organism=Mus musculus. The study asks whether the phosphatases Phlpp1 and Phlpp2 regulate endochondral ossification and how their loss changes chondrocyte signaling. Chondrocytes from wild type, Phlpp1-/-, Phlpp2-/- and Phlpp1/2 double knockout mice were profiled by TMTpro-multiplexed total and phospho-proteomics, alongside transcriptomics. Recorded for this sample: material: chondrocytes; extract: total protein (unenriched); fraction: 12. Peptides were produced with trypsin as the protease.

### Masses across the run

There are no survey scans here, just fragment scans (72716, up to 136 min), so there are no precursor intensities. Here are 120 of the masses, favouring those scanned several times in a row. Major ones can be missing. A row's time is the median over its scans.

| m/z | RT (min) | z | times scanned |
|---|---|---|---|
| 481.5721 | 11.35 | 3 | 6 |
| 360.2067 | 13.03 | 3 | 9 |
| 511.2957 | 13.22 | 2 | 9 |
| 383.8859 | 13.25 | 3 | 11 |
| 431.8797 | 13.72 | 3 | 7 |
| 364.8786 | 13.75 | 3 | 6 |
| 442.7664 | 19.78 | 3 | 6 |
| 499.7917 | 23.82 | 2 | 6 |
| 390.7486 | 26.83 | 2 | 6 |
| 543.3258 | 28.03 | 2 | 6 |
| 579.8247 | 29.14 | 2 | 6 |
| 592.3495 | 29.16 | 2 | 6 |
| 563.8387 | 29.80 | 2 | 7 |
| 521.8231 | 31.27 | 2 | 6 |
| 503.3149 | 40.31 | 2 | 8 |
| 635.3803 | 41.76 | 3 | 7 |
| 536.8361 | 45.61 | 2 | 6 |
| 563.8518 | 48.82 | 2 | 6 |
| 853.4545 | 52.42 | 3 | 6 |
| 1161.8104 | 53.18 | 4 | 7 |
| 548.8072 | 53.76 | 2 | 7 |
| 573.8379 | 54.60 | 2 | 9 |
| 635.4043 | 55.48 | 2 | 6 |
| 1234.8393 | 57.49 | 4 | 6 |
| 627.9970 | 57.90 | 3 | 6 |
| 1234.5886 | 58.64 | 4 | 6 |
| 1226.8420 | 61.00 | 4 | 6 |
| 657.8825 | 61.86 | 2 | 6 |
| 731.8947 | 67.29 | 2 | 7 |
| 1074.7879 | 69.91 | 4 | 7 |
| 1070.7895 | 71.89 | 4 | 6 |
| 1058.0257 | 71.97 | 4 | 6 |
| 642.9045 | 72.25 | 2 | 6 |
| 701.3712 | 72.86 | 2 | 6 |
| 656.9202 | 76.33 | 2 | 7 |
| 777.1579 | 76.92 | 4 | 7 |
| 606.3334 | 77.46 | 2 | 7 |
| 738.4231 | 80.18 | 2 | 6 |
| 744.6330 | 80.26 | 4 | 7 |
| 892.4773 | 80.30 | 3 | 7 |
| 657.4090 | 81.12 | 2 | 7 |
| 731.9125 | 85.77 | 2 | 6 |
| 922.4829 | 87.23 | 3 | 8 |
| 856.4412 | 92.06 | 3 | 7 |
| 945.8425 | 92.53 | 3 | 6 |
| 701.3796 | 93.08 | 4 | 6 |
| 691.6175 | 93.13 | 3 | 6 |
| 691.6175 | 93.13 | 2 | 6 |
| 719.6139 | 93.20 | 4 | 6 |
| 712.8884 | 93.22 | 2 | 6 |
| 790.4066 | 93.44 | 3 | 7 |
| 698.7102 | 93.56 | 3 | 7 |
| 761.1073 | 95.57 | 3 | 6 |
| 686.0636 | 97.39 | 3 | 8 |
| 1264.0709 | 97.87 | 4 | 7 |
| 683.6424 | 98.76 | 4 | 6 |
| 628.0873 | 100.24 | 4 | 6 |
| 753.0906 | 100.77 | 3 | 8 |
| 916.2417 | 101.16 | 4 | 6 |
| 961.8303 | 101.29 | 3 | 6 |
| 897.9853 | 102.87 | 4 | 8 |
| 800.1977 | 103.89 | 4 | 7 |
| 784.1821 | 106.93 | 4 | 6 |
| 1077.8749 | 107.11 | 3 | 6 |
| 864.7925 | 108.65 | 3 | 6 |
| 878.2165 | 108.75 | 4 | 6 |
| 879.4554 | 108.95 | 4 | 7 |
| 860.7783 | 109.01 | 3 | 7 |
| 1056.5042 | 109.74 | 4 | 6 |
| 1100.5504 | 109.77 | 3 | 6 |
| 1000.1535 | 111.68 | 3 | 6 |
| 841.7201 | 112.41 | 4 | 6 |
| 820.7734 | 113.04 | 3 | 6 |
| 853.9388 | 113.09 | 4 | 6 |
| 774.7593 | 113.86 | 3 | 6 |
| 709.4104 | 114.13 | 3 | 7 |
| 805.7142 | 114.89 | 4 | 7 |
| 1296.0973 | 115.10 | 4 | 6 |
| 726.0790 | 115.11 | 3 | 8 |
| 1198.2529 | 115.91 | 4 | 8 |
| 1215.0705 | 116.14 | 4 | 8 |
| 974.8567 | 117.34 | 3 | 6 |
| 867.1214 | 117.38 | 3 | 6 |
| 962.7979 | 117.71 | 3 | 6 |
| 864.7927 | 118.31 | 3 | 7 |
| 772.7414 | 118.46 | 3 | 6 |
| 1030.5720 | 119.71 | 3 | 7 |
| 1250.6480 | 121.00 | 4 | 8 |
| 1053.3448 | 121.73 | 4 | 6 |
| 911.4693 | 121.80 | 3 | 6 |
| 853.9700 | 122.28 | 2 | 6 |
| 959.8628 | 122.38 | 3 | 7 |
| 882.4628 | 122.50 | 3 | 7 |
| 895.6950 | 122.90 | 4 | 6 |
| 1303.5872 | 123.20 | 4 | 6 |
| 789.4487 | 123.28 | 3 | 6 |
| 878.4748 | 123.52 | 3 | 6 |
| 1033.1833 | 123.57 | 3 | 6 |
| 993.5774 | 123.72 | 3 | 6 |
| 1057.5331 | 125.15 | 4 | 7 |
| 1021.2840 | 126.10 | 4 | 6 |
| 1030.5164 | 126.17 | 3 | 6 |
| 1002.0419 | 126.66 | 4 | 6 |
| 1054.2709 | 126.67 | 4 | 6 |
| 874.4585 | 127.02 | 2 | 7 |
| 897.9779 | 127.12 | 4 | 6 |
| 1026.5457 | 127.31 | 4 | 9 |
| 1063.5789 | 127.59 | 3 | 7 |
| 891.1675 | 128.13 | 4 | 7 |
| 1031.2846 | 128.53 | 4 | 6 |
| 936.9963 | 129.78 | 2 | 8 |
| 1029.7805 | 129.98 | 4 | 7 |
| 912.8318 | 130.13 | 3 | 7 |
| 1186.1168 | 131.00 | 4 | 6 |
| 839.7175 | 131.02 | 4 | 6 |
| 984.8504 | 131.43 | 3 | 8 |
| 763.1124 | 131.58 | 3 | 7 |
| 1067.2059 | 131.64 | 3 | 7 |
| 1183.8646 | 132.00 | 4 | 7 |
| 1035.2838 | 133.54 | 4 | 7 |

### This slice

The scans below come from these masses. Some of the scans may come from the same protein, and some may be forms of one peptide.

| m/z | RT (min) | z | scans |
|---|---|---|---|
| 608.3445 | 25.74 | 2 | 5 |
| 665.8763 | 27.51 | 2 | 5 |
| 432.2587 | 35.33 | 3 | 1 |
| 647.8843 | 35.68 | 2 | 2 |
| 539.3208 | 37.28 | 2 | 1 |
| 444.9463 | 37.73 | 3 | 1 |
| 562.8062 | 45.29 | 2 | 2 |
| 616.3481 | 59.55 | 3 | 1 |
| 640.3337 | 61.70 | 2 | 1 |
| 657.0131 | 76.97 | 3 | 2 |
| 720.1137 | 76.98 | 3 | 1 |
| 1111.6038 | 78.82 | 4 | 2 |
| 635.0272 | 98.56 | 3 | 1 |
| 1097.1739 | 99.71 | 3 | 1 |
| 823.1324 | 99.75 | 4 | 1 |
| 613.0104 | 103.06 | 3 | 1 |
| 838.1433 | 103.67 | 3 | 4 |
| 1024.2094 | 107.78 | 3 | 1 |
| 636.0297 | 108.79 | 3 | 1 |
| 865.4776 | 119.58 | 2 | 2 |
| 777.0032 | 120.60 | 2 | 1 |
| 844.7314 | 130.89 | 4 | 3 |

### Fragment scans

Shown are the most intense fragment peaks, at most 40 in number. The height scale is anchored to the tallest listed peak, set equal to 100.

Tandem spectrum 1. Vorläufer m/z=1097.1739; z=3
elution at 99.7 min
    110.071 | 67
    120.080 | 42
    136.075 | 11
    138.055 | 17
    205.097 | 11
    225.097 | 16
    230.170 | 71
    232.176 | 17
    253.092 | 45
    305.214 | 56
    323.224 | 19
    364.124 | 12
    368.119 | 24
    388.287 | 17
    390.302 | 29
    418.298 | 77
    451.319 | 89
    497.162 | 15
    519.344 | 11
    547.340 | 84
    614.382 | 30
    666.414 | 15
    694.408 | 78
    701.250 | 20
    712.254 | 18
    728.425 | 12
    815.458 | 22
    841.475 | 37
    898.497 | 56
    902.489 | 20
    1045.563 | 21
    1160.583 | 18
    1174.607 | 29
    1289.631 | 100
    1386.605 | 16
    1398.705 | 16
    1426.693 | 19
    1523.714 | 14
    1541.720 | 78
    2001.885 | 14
Possible sequences:
- (tmtpro)-LEFFGFEDHDETGGDEGGSGSSNYK(tmtpro)	99%
From: Wings apart-like protein homolog (Wapl, Q65Z40)
Annotation: {"y1": 451.319, "y2": 614.382, "y3": 728.425, "y4": 815.458, "y5": 902.489, "y9": 1160.583, "b1": 418.298, "b2": 547.340, "b3": 694.408, "b4": 841.475, "b5": 898.497, "b6": 1045.563, "b7": 1174.607, "b8": 1289.631, "b9": 1426.693, "b10": 1541.720, "b10-H2O": 1523.714, "a1": 390.302, "a2": 519.344, "a3": 666.414, "a9": 1398.705, "int. FG": 205.097, "int. DH-CO": 225.097, "int. DH": 253.092, "int. DHD": 368.119, "int. EDHD": 497.162, "imm(H)": 110.071, "imm(F)": 120.080, "imm(Y)": 136.075, "cleaved tag": 305.214}

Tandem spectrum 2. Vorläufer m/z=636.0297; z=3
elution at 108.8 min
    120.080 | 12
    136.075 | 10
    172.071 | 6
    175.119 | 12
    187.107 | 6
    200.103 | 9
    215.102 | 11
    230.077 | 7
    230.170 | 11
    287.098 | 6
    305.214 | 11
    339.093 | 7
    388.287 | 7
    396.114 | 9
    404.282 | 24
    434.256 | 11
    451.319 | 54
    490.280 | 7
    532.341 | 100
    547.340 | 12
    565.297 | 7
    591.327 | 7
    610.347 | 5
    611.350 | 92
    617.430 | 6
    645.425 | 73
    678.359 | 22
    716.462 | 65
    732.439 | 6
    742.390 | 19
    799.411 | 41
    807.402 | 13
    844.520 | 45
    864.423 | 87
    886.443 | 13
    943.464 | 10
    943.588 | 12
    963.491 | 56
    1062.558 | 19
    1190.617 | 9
Possible sequences:
- (tmtpro)-VQIAQVVGESTAMLR	99%
From: 7-methylguanosine phosphate-specific 5'-nucleotidase (Nt5c3b, Q3UFY7)
Annotation: {"y1": 175.119, "y4": 490.280, "y5": 591.327, "y6": 678.359, "y7": 807.402, "y8": 864.423, "y9": 963.491, "y10": 1062.558, "y11": 1190.617, "b1": 404.282, "b2": 532.341, "b3": 645.425, "b4": 716.462, "b5": 844.520, "b6": 943.588, "a3": 617.430, "int. AQ": 200.103, "cleaved tag": 305.214}

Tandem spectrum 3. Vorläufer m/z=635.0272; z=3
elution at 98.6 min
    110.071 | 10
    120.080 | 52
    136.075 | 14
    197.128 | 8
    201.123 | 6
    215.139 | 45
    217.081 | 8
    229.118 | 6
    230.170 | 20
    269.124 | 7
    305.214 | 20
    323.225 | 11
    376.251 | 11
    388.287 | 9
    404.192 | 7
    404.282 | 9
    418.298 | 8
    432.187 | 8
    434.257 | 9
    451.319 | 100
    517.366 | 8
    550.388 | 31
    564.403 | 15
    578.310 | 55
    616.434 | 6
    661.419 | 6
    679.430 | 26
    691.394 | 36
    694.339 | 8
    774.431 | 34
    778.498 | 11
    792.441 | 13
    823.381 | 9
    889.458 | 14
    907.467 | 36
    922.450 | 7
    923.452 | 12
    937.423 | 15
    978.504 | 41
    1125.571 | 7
Possible sequences:
- (tmtpro)-ASDLTDAFVEVK(tmtpro)	99%
From: C2 domain-containing protein 5 (C2cd5, Q7TPS5)
Annotation: {"y1": 451.319, "y2": 550.388, "y3": 679.430, "y4": 778.498, "b1": 376.251, "b3": 578.310, "b4": 691.394, "b5": 792.441, "b6": 907.467, "b7": 978.504, "b8": 1125.571, "y3-H2O": 661.419, "b5-H2O": 774.431, "b6-H2O": 889.458, "int. LT-H2O": 197.128, "int. DL-CO": 201.123, "int. LT": 215.139, "int. TD": 217.081, "int. DL": 229.118, "imm(F)": 120.080, "cleaved tag": 305.214}

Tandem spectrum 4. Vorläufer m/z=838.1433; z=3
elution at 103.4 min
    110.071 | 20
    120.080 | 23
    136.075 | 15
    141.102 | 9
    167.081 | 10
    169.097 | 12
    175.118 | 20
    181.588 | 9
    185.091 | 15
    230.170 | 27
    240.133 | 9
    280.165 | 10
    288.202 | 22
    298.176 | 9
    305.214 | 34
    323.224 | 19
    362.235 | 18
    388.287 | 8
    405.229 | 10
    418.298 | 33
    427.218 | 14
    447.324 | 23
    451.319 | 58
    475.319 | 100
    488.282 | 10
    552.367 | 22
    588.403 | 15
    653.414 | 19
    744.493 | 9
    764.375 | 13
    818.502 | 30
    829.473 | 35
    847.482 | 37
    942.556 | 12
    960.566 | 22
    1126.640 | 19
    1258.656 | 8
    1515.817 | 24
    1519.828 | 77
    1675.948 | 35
Possible sequences:
- (tmtpro)-GIPSTSIPSLEPAASFTTK(tmtpro)	90%
From: Phosphatase and actin regulator 4 (Phactr4, Q501J7)
Annotation: {"y1": 451.319, "y2": 552.367, "y3": 653.414, "y8": 1126.640, "b1": 362.235, "b2": 475.319, "b6": 847.482, "b7": 960.566, "b6-H2O": 829.473, "b7-H2O": 942.556, "a2": 447.324, "int. PA-CO": 141.102, "int. PS-H2O": 167.081, "int. PA": 169.097, "int. PS": 185.091, "int. PAA": 240.133, "int. IPS-H2O": 280.165, "int. IPS": 298.176, "int. PSLE": 427.218, "imm(F)": 120.080, "cleaved tag": 305.214}

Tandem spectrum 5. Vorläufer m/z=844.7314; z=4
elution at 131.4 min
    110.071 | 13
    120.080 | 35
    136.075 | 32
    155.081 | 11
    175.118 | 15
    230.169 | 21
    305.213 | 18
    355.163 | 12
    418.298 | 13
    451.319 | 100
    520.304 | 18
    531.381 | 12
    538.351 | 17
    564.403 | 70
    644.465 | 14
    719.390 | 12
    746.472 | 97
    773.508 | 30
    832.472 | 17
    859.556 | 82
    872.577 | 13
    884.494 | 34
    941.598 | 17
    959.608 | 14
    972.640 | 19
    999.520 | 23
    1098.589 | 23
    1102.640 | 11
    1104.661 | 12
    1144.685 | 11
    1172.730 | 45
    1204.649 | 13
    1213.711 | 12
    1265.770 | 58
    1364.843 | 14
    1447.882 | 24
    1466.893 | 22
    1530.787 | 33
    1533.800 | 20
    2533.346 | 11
Possible sequences:
- (tmtpro)-TNIILLGDSIGDLTMADGVPGVQNILK(tmtpro)	90%
From: 7-methylguanosine phosphate-specific 5'-nucleotidase (Nt5c3b, Q3UFY7)
Annotation: {"y1": 451.319, "y2": 564.403, "y8": 1172.730, "b2": 520.304, "b4": 746.472, "b5": 859.556, "b6": 972.640, "b8": 1144.685, "b9-H2O": 1213.711, "int. PG": 155.081, "cleaved tag": 305.213}

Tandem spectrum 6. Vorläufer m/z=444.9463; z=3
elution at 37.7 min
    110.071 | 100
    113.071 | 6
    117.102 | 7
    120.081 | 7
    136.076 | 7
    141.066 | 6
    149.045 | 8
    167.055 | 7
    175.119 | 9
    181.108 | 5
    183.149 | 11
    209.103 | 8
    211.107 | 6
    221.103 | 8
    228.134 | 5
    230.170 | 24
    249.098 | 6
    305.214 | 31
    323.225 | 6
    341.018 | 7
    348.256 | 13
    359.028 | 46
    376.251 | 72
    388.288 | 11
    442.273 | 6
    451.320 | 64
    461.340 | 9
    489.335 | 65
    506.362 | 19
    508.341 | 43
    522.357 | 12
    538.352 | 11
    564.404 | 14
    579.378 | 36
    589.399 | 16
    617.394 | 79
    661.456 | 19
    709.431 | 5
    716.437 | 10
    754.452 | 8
Possible sequences:
- (tmtpro)-ALQHAGK(tmtpro)	99%
From: Wings apart-like protein homolog (Wapl, Q65Z40)
Annotation: {"y1": 451.320, "y2": 508.341, "y3": 579.378, "y4": 716.437, "b1": 376.251, "b2": 489.335, "b3": 617.394, "b4": 754.452, "a1": 348.256, "a2": 461.340, "a3": 589.399, "int. HA-CO": 181.108, "int. HA": 209.103, "imm(H)": 110.071, "cleaved tag": 305.214}

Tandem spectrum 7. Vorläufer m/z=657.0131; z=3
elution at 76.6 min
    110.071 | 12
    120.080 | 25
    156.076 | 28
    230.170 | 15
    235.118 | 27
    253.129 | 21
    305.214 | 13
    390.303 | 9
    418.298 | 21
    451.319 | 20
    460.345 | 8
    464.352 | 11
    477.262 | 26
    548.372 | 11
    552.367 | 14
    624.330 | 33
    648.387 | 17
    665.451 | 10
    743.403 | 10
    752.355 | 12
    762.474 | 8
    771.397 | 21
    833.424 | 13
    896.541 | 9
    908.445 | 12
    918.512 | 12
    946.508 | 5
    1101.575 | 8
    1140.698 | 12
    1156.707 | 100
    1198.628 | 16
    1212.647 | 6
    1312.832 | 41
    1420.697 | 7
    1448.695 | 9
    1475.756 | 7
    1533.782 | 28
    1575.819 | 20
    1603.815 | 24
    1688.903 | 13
Possible sequences:
- (tmtpro)-GDFFPPERPQQLPH	99%
From: Heterogeneous nuclear ribonucleoprotein M (Hnrnpm, Q9D0E1)
Annotation: {"y1": 156.076, "y2": 253.129, "y9": 1101.575, "y10": 1198.628, "b2": 477.262, "b3": 624.330, "b4": 771.397, "b10": 1475.756, "b11": 1603.815, "y2-H2O": 235.118, "a4": 743.403, "a11": 1575.819, "imm(H)": 110.071, "imm(F)": 120.080, "cleaved tag": 305.214}

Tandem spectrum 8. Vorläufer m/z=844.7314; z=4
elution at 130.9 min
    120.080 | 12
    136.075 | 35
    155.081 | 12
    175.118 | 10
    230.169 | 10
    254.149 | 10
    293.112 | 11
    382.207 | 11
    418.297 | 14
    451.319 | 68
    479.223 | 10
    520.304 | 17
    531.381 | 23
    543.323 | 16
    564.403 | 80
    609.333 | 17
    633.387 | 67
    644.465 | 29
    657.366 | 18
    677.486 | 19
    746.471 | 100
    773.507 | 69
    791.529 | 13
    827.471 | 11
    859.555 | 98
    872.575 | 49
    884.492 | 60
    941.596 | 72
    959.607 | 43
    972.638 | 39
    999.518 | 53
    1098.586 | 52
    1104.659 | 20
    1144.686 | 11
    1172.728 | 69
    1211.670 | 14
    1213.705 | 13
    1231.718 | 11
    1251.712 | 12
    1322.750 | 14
Same precursor as scan 5. Recurring here: scan 5's b2, b4, b5, b6, b8, y1, y2 and y8.
Possible sequences:
- (tmtpro)-TNIILLGDSIGDLTMADGVPGVQNILK(tmtpro)	90%
From: 7-methylguanosine phosphate-specific 5'-nucleotidase (Nt5c3b, Q3UFY7)
Annotation: {"y1": 451.319, "y2": 564.403, "y3": 677.486, "y4": 791.529, "y8": 1172.728, "b2": 520.304, "b3": 633.387, "b4": 746.471, "b5": 859.555, "b6": 972.638, "b8": 1144.686, "b9": 1231.718, "b9-H2O": 1213.705, "int. PG": 155.081, "int. GVP": 254.149, "int. PGVQ": 382.207, "int. PGVQNI": 609.333}
Likely interfering peptide: (tmtpro)-LLLEVSYEAIVDGGINPASLR (3+, m/z 845.15): y1 175.118, b2 531.381, y5 543.323, b3 644.465, y6 657.366, b4 773.507, y8 827.471, b5 872.575, y9 884.492, b6 959.607, y10 999.518, y11 1098.586, y12 1211.670, b8 1251.712, b9 1322.750

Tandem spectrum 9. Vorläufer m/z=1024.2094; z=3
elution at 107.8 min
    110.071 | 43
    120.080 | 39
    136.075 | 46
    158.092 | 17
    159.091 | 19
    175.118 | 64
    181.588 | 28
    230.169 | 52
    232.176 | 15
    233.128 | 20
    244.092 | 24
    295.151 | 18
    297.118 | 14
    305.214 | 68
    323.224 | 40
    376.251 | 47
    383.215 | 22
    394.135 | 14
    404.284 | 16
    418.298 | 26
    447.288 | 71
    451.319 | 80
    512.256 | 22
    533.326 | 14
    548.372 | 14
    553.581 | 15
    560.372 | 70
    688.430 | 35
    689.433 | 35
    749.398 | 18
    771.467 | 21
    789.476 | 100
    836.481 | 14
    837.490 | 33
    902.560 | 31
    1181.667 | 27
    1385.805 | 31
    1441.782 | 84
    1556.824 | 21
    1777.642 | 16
Possible sequences:
- (tmtpro)-AALQTIGEDQGQNPYTELLVLEAHR	90%
From: WD repeat-containing protein 41 (Wdr41, Q3UDP0)
Annotation: {"y1": 175.118, "y3": 383.215, "y4": 512.256, "y7": 837.490, "b1": 376.251, "b2": 447.288, "b3": 560.372, "b4": 688.430, "b5": 789.476, "b6": 902.560, "y1-NH3": 158.092, "y2-NH3": 295.151, "b5-H2O": 771.467, "int. DQ": 244.092, "imm(H)": 110.071, "imm(Y)": 136.075, "cleaved tag": 305.214}

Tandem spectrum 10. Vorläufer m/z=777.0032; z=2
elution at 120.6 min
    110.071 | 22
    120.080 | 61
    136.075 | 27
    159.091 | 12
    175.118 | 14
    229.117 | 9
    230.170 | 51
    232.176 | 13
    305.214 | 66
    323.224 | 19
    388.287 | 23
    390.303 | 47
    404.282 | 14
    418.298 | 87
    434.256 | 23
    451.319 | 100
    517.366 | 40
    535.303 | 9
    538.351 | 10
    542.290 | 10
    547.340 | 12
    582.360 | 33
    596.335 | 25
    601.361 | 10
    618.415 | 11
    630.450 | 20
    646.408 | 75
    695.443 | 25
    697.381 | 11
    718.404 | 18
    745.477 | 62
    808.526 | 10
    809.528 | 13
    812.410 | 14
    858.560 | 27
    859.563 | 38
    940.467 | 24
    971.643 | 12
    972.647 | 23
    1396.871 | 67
Possible sequences:
- (tmtpro)-IVEVLLMK(tmtpro)	95%
From: RNA-binding motif protein, X chromosome (Rbmx, Q9WV02)
Annotation: {"y1": 451.319, "y2": 582.360, "y3": 695.443, "y4": 808.526, "b1": 418.298, "b2": 517.366, "b3": 646.408, "b4": 745.477, "b5": 858.560, "b6": 971.643, "a1": 390.303, "a3": 618.415, "int. VE": 229.117, "cleaved tag": 305.214}

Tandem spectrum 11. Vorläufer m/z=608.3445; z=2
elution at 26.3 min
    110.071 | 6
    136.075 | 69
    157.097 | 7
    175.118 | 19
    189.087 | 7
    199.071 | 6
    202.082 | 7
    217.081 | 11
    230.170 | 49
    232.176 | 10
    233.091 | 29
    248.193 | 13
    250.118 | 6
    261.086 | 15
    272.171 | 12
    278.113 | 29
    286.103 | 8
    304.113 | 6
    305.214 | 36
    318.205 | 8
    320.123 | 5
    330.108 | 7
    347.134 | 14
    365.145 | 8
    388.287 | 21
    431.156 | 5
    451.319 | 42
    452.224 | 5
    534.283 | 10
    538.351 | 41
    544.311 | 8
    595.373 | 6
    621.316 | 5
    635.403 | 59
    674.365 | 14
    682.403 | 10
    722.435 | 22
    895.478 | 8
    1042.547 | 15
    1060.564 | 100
Possible sequences:
- (tmtpro)-GGN(deam)GSSK(tmtpro)	40%
- another sequence or form	60%
From: Wings apart-like protein homolog (Wapl, Q65Z40), if the peptide is right
Annotation: {"y1": 451.319, "y2": 538.351, "y4": 682.403, "b3": 534.283, "cleaved tag": 305.214}

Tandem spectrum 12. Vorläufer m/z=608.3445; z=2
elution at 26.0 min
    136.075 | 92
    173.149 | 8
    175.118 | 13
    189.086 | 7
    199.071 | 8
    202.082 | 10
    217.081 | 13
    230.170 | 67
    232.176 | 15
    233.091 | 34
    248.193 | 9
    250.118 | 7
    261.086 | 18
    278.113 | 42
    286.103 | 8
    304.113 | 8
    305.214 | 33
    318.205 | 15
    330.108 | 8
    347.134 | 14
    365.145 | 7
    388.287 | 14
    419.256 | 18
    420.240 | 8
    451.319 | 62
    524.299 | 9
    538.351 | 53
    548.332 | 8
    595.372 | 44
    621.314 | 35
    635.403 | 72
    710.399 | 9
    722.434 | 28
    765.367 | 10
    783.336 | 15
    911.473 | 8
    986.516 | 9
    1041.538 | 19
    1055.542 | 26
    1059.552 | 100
Possible sequences:
- (tmtpro)-GGN(deam)GSSK(tmtpro)	30%
- another sequence or form	70%
From: Wings apart-like protein homolog (Wapl, Q65Z40), if the peptide is right
Annotation: {"y1": 451.319, "y2": 538.351, "b2": 419.256, "b6": 765.367, "cleaved tag": 305.214}

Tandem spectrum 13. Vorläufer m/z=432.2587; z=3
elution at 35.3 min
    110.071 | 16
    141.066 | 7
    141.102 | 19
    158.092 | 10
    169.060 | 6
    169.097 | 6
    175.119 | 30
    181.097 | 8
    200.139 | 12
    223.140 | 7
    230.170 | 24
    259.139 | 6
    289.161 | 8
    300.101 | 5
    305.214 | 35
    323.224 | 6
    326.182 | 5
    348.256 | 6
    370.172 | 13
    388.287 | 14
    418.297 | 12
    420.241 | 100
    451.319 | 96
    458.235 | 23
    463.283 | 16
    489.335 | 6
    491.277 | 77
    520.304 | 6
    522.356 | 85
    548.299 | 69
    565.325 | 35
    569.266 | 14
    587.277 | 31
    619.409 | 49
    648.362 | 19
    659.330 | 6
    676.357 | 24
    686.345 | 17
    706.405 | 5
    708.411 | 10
Possible sequences:
- (tmtpro)-DAGQPAK(tmtpro)	99%
From: Ribosome biogenesis protein BRX1 homolog (Brix1, Q9DCA5)
Annotation: {"y1": 451.319, "y2": 522.356, "y3": 619.409, "b1": 420.241, "b2": 491.277, "b3": 548.299, "b4": 676.357, "b4-NH3": 659.330, "a2": 463.283, "a3": 520.304, "a4": 648.362, "int. PA-CO": 141.102, "int. PA": 169.097, "cleaved tag": 305.214}

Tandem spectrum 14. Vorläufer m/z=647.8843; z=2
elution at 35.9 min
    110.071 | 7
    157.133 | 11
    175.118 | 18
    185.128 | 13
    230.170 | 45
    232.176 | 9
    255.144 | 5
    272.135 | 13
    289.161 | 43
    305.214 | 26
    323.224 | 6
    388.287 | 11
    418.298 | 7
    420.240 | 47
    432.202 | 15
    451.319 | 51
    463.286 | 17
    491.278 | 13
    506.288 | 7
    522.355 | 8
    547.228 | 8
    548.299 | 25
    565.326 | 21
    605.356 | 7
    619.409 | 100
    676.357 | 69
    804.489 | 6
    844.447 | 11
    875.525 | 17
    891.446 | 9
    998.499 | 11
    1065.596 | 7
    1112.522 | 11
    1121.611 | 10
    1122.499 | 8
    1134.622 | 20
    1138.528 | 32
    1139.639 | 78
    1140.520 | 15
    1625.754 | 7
Same neutral mass as scan 13, in a different charge state. The peaks in common include scan 13's b1, b2, b3, b4, y1, y2 and y3.
Possible sequences:
- (tmtpro)-DAGQPAK(tmtpro)	99%
From: Ribosome biogenesis protein BRX1 homolog (Brix1, Q9DCA5)
Annotation: {"y1": 451.319, "y2": 522.355, "y3": 619.409, "y5": 804.489, "y6": 875.525, "b1": 420.240, "b2": 491.278, "b3": 548.299, "b4": 676.357, "b6": 844.447, "a2": 463.286, "cleaved tag": 305.214}

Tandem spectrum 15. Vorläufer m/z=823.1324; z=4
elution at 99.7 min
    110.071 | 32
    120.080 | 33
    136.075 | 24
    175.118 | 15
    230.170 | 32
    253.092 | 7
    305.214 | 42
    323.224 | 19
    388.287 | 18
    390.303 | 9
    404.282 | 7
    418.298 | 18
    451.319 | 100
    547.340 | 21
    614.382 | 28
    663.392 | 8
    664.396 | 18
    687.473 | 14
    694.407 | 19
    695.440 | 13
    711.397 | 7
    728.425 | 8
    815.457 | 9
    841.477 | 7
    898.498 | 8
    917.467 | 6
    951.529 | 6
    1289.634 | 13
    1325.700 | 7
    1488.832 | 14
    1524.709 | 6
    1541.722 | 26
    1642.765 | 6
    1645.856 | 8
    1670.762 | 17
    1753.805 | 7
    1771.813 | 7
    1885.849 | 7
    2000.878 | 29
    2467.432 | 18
The same neutral mass as scan 1, in a different charge state and at about the same time. Shared peaks include scan 1's b4, b5, b8, b10, y1, y2, y3 and y4.
Possible sequences:
- (tmtpro)-LEFFGFEDHDETGGDEGGSGSSNYK(tmtpro)	99%
From: Wings apart-like protein homolog (Wapl, Q65Z40)
Annotation: {"y1": 451.319, "y2": 614.382, "y3": 728.425, "y4": 815.457, "b1": 418.298, "b2": 547.340, "b3": 694.407, "b4": 841.477, "b5": 898.498, "b8": 1289.634, "b10": 1541.722, "b11": 1670.762, "b12": 1771.813, "b14": 1885.849, "b15": 2000.878, "y3-NH3": 711.397, "b12-H2O": 1753.805, "a1": 390.303, "a11": 1642.765, "int. DH": 253.092, "imm(H)": 110.071, "imm(F)": 120.080, "imm(Y)": 136.075, "cleaved tag": 305.214}

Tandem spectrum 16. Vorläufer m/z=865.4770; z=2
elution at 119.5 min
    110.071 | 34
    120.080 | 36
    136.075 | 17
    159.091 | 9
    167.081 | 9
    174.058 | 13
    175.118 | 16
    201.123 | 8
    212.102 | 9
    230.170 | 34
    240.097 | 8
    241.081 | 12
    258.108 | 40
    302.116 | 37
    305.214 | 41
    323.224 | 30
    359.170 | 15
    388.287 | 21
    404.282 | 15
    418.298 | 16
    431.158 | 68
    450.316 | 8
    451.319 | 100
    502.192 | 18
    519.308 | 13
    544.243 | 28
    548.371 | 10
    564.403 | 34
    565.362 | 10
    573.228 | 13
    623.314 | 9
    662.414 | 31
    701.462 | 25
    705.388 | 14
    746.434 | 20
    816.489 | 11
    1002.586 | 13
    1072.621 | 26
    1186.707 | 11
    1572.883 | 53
Possible sequences:
- (ac)-MQEIIASVDHIK(tmtpro)	99%
From: Cleavage and polyadenylation specificity factor subunit 4 (Cpsf4, Q8BQZ5)
Annotation: {"y1": 451.319, "y2": 564.403, "y3": 701.462, "y4": 816.489, "y6": 1002.586, "y8": 1186.707, "b1": 174.058, "b2": 302.116, "b3": 431.158, "b4": 544.243, "imm(H)": 110.071, "cleaved tag": 305.214}

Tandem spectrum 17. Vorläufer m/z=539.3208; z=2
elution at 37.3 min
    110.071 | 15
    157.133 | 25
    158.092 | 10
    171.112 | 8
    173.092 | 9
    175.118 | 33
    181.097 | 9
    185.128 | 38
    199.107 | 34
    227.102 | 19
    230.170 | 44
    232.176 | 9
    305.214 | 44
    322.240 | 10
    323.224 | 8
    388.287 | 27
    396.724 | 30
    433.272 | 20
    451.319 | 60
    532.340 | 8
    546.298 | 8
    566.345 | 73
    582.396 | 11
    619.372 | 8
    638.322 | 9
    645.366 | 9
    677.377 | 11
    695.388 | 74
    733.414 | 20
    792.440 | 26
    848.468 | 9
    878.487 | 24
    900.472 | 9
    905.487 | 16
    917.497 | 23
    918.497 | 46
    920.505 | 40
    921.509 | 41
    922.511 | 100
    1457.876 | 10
Possible sequences:
- (tmtpro)-QVSNIGR	90%
From: Probable ATP-dependent RNA helicase DDX41 (Ddx41, Q91VN6)
Annotation: {"y1": 175.118, "y5": 546.298, "y6": 645.366, "b1": 433.272, "b2": 532.340, "b3": 619.372, "b4": 733.414, "y1-NH3": 158.092, "cleaved tag": 305.214}

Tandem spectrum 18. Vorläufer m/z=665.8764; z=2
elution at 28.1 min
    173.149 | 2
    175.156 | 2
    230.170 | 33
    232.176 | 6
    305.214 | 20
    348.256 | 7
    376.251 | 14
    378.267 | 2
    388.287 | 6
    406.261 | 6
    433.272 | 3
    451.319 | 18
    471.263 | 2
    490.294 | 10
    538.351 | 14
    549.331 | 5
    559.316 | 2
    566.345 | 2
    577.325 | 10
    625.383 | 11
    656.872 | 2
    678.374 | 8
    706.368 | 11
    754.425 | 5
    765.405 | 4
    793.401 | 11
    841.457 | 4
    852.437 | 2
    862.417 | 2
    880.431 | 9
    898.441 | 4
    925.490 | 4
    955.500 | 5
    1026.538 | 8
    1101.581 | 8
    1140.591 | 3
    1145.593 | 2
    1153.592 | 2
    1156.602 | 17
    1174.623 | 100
Possible sequences:
- (tmtpro)-ANSESSK(tmtpro)	99%
From: Wings apart-like protein homolog (Wapl, Q65Z40)
Annotation: {"y1": 451.319, "y2": 538.351, "y3": 625.383, "y4": 754.425, "y5": 841.457, "y6": 955.500, "b1": 376.251, "b2": 490.294, "b3": 577.325, "b4": 706.368, "b5": 793.401, "b6": 880.431, "b3-H2O": 559.316, "b6-H2O": 862.417, "a1": 348.256, "a3": 549.331, "a4": 678.374, "a5": 765.405, "a6": 852.437, "prec-H2O^2": 656.872, "cleaved tag": 305.214}

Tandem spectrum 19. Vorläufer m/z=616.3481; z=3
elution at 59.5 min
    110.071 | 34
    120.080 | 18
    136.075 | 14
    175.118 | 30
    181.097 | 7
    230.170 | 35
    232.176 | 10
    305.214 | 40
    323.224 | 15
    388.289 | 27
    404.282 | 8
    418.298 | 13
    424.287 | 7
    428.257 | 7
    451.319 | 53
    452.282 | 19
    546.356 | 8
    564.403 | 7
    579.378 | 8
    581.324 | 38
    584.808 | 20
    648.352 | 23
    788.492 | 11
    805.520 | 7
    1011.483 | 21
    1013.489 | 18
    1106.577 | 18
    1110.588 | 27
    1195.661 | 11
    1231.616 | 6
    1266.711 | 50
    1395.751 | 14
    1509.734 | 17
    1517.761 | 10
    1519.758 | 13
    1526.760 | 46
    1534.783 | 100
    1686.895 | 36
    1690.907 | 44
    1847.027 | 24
Possible sequences:
- (tmtpro)-FEPYSNPTK(tmtpro)R	90%
From: Heterogeneous nuclear ribonucleoprotein M (Hnrnpm, Q9D0E1)
Annotation: {"y1": 175.118, "y4": 805.520, "y8": 1266.711, "y9": 1395.751, "b1": 452.282, "b2": 581.324, "y4-NH3": 788.492, "a1": 424.287, "prec": 1847.027, "imm(F)": 120.080, "imm(Y)": 136.075, "cleaved tag": 305.214}

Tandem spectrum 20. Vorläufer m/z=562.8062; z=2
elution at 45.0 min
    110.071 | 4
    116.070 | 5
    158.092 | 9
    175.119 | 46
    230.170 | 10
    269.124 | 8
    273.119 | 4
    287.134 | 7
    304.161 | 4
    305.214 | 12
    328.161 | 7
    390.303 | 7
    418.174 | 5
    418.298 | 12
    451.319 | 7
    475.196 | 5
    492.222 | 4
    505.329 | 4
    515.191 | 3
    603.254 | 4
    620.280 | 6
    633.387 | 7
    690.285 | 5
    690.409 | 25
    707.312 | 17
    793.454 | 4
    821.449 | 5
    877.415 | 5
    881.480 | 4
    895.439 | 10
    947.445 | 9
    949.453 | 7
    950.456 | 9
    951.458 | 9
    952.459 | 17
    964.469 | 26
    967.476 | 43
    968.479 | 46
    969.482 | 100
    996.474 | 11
Possible sequences:
- (tmtpro)-ISGAGMER	99%
From: Heterogeneous nuclear ribonucleoprotein M (Hnrnpm, Q9D0E1)
Annotation: {"y1": 175.119, "y2": 304.161, "y4": 492.222, "y6": 620.280, "y7": 707.312, "b1": 418.298, "b2": 505.329, "b4": 633.387, "b5": 690.409, "b6": 821.449, "y1-NH3": 158.092, "y2-NH3": 287.134, "y3-NH3": 418.174, "y4-NH3": 475.196, "y6-NH3": 603.254, "y7-NH3": 690.285, "a1": 390.303, "a6": 793.454, "int. SGAG": 273.119, "cleaved tag": 305.214}

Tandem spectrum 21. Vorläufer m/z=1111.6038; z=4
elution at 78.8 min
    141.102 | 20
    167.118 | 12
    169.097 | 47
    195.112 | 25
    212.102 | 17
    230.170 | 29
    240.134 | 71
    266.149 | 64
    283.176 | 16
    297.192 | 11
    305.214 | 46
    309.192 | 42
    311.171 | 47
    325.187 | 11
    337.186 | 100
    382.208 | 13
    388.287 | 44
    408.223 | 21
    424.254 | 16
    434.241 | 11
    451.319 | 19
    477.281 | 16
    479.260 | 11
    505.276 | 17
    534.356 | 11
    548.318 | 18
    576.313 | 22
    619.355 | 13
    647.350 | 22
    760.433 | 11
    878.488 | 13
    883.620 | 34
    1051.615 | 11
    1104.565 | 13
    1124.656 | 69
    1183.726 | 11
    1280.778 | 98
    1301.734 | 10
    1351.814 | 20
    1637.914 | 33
Possible sequences:
- (tmtpro)-C(cam)K(tmtpro)LELVVGSPASC(cam)M(ox)ELELYGADDK(tmtpro)FYSK(tmtpro) via the M+1 peak	35%
- (tmtpro)-C(cam)K(tmtpro)LELVVGSP(ox)ASC(cam)MELELYGADDK(tmtpro)FYSK(tmtpro) via the M+1 peak	10%
- another sequence or form	55%
From: Tubulin-folding cofactor B (Tbcb, Q9D1E6), if the peptide is right
Annotation for the leading candidate: {"y1": 451.319, "y5": 1280.778, "b6": 1351.814, "cleaved tag": 305.214}

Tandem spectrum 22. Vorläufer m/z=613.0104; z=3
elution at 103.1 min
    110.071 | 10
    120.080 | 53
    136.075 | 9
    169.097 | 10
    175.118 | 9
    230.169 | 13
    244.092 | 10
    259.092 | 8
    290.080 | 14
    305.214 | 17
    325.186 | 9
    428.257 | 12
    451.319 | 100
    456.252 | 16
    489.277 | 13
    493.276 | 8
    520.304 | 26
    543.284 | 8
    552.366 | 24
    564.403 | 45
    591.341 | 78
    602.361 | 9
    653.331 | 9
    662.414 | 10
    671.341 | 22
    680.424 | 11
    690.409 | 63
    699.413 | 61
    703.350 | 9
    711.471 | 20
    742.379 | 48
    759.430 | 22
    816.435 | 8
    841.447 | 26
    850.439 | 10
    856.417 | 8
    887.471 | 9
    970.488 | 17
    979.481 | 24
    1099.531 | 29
Possible sequences:
- (tmtpro)-SGAAVC(cam)EFFLK(tmtpro)	99%
From: Cleavage and polyadenylation specificity factor subunit 4 (Cpsf4, Q8BQZ5)
Annotation: {"y1": 451.319, "y2": 564.403, "y3": 711.471, "b3": 520.304, "b4": 591.341, "b5": 690.409, "b6": 850.439, "b7": 979.481, "a5": 662.414, "int. C(cam)E": 290.080, "imm(F)": 120.080, "cleaved tag": 305.214}

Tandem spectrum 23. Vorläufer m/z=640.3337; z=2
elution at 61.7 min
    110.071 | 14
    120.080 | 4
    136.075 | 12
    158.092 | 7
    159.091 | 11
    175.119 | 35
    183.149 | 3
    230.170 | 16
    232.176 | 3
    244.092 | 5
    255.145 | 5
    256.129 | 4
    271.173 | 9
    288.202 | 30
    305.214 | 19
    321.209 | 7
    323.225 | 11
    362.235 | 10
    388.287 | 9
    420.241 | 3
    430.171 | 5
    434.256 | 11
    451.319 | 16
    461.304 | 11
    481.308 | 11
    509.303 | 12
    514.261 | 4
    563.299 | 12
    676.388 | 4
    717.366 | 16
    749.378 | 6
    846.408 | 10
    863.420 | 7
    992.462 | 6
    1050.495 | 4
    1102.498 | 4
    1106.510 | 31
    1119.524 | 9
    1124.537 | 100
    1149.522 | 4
Possible sequences:
- (tmtpro)-EEWNEIR	99%
From: Phosphatase and actin regulator 4 (Phactr4, Q501J7)
Annotation: {"y1": 175.119, "y2": 288.202, "y5": 717.366, "y6": 846.408, "b1": 434.256, "b2": 563.299, "b3": 749.378, "b4": 863.420, "b5": 992.462, "y1-NH3": 158.092, "y2-NH3": 271.173, "y4-NH3": 514.261, "int. EWN": 430.171, "imm(W)": 159.091, "cleaved tag": 305.214}

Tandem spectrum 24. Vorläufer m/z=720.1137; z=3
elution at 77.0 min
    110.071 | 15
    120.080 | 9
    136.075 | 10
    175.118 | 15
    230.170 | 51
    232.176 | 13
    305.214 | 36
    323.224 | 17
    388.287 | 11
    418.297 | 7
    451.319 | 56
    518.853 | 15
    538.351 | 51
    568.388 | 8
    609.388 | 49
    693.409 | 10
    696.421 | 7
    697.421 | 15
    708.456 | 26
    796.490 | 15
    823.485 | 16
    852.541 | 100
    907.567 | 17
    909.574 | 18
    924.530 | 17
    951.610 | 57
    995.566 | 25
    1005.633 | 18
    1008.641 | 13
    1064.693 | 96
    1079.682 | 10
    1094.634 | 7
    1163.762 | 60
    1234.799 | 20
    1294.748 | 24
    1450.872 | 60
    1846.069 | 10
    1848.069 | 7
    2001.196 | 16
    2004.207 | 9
Possible sequences:
- (tmtpro)-K(tmtpro)DVLVATDVASK(tmtpro)	99%
From: Probable ATP-dependent RNA helicase DDX41 (Ddx41, Q91VN6)
Annotation: {"y1": 451.319, "y2": 538.351, "y3": 609.388, "y4": 708.456, "y5": 823.485, "y6": 924.530, "y7": 995.566, "y8": 1094.634, "b2": 852.541, "b3": 951.610, "b4": 1064.693, "b5": 1163.762, "b6": 1234.799, "b8": 1450.872, "cleaved tag": 305.214}

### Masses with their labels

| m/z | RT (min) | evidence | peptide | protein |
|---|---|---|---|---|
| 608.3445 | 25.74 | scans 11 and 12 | (tmtpro)-GGN(deam)GSSK(tmtpro) (only a guess) | Wapl, if the peptide is right |
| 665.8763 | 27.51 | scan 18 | (tmtpro)-ANSESSK(tmtpro) | Wapl |
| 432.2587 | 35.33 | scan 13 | (tmtpro)-DAGQPAK(tmtpro) | Brix1 |
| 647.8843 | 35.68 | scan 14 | (tmtpro)-DAGQPAK(tmtpro) | Brix1 |
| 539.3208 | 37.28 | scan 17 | (tmtpro)-QVSNIGR | Ddx41 |
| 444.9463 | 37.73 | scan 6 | (tmtpro)-ALQHAGK(tmtpro) | Wapl |
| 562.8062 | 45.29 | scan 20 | (tmtpro)-ISGAGMER | Hnrnpm |
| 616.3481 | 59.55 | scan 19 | (tmtpro)-FEPYSNPTK(tmtpro)R | Hnrnpm |
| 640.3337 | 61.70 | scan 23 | (tmtpro)-EEWNEIR | Phactr4 |
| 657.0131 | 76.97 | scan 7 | (tmtpro)-GDFFPPERPQQLPH | Hnrnpm |
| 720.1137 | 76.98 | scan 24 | (tmtpro)-K(tmtpro)DVLVATDVASK(tmtpro) | Ddx41 |
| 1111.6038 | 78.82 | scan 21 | (tmtpro)-C(cam)K(tmtpro)LELVVGSPASC(cam)M(ox)ELELYGADDK(tmtpro)FYSK(tmtpro) via the M+1 peak (only a guess) | Tbcb, if the peptide is right |
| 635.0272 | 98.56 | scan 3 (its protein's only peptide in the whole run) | (tmtpro)-ASDLTDAFVEVK(tmtpro) | C2cd5 (rests on one peptide) |
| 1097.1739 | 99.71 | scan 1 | (tmtpro)-LEFFGFEDHDETGGDEGGSGSSNYK(tmtpro) | Wapl |
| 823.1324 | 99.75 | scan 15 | (tmtpro)-LEFFGFEDHDETGGDEGGSGSSNYK(tmtpro) | Wapl |
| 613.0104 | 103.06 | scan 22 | (tmtpro)-SGAAVC(cam)EFFLK(tmtpro) | Cpsf4 |
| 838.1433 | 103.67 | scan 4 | (tmtpro)-GIPSTSIPSLEPAASFTTK(tmtpro) | Phactr4 |
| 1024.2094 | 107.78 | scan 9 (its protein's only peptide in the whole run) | (tmtpro)-AALQTIGEDQGQNPYTELLVLEAHR | Wdr41 (rests on one peptide) |
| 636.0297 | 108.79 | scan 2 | (tmtpro)-VQIAQVVGESTAMLR | Nt5c3b |
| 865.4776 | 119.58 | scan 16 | (ac)-MQEIIASVDHIK(tmtpro) | Cpsf4 |
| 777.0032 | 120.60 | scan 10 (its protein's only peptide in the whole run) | (tmtpro)-IVEVLLMK(tmtpro) | Rbmx (rests on one peptide) |
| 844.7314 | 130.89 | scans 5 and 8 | (tmtpro)-TNIILLGDSIGDLTMADGVPGVQNILK(tmtpro) | Nt5c3b |

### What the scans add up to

- Scans 1, 6, 15 and 18: 3 peptides of Wings apart-like protein homolog (Wapl, Q65Z40). These scans cover residues 333-339, 434-458 and 1118-1124 of its 1200 residues. Scans 11 and 12 may belong here too.
- Scans 2, 5 and 8: 2 peptides of 7-methylguanosine phosphate-specific 5'-nucleotidase (Nt5c3b, Q3UFY7). These scans cover residues 121-135 and 223-249 of its 300 residues.
- Scans 4 and 23: 2 peptides of Phosphatase and actin regulator 4 (Phactr4, Q501J7). These scans cover residues 293-311 and 564-570 of its 694 residues.
- Scans 7, 19 and 20: 3 peptides of Heterogeneous nuclear ribonucleoprotein M (Hnrnpm, Q9D0E1). These scans cover residues 60-69, 285-298 and 410-417 of its 729 residues.
- Scans 16 and 22: 2 peptides of Cleavage and polyadenylation specificity factor subunit 4 (Cpsf4, Q8BQZ5). These scans cover residues 1-12 and 36-46 of its 211 residues.
- Scans 17 and 24: 2 peptides of Probable ATP-dependent RNA helicase DDX41 (Ddx41, Q91VN6). These scans cover residues 483-494 and 605-611 of its 622 residues.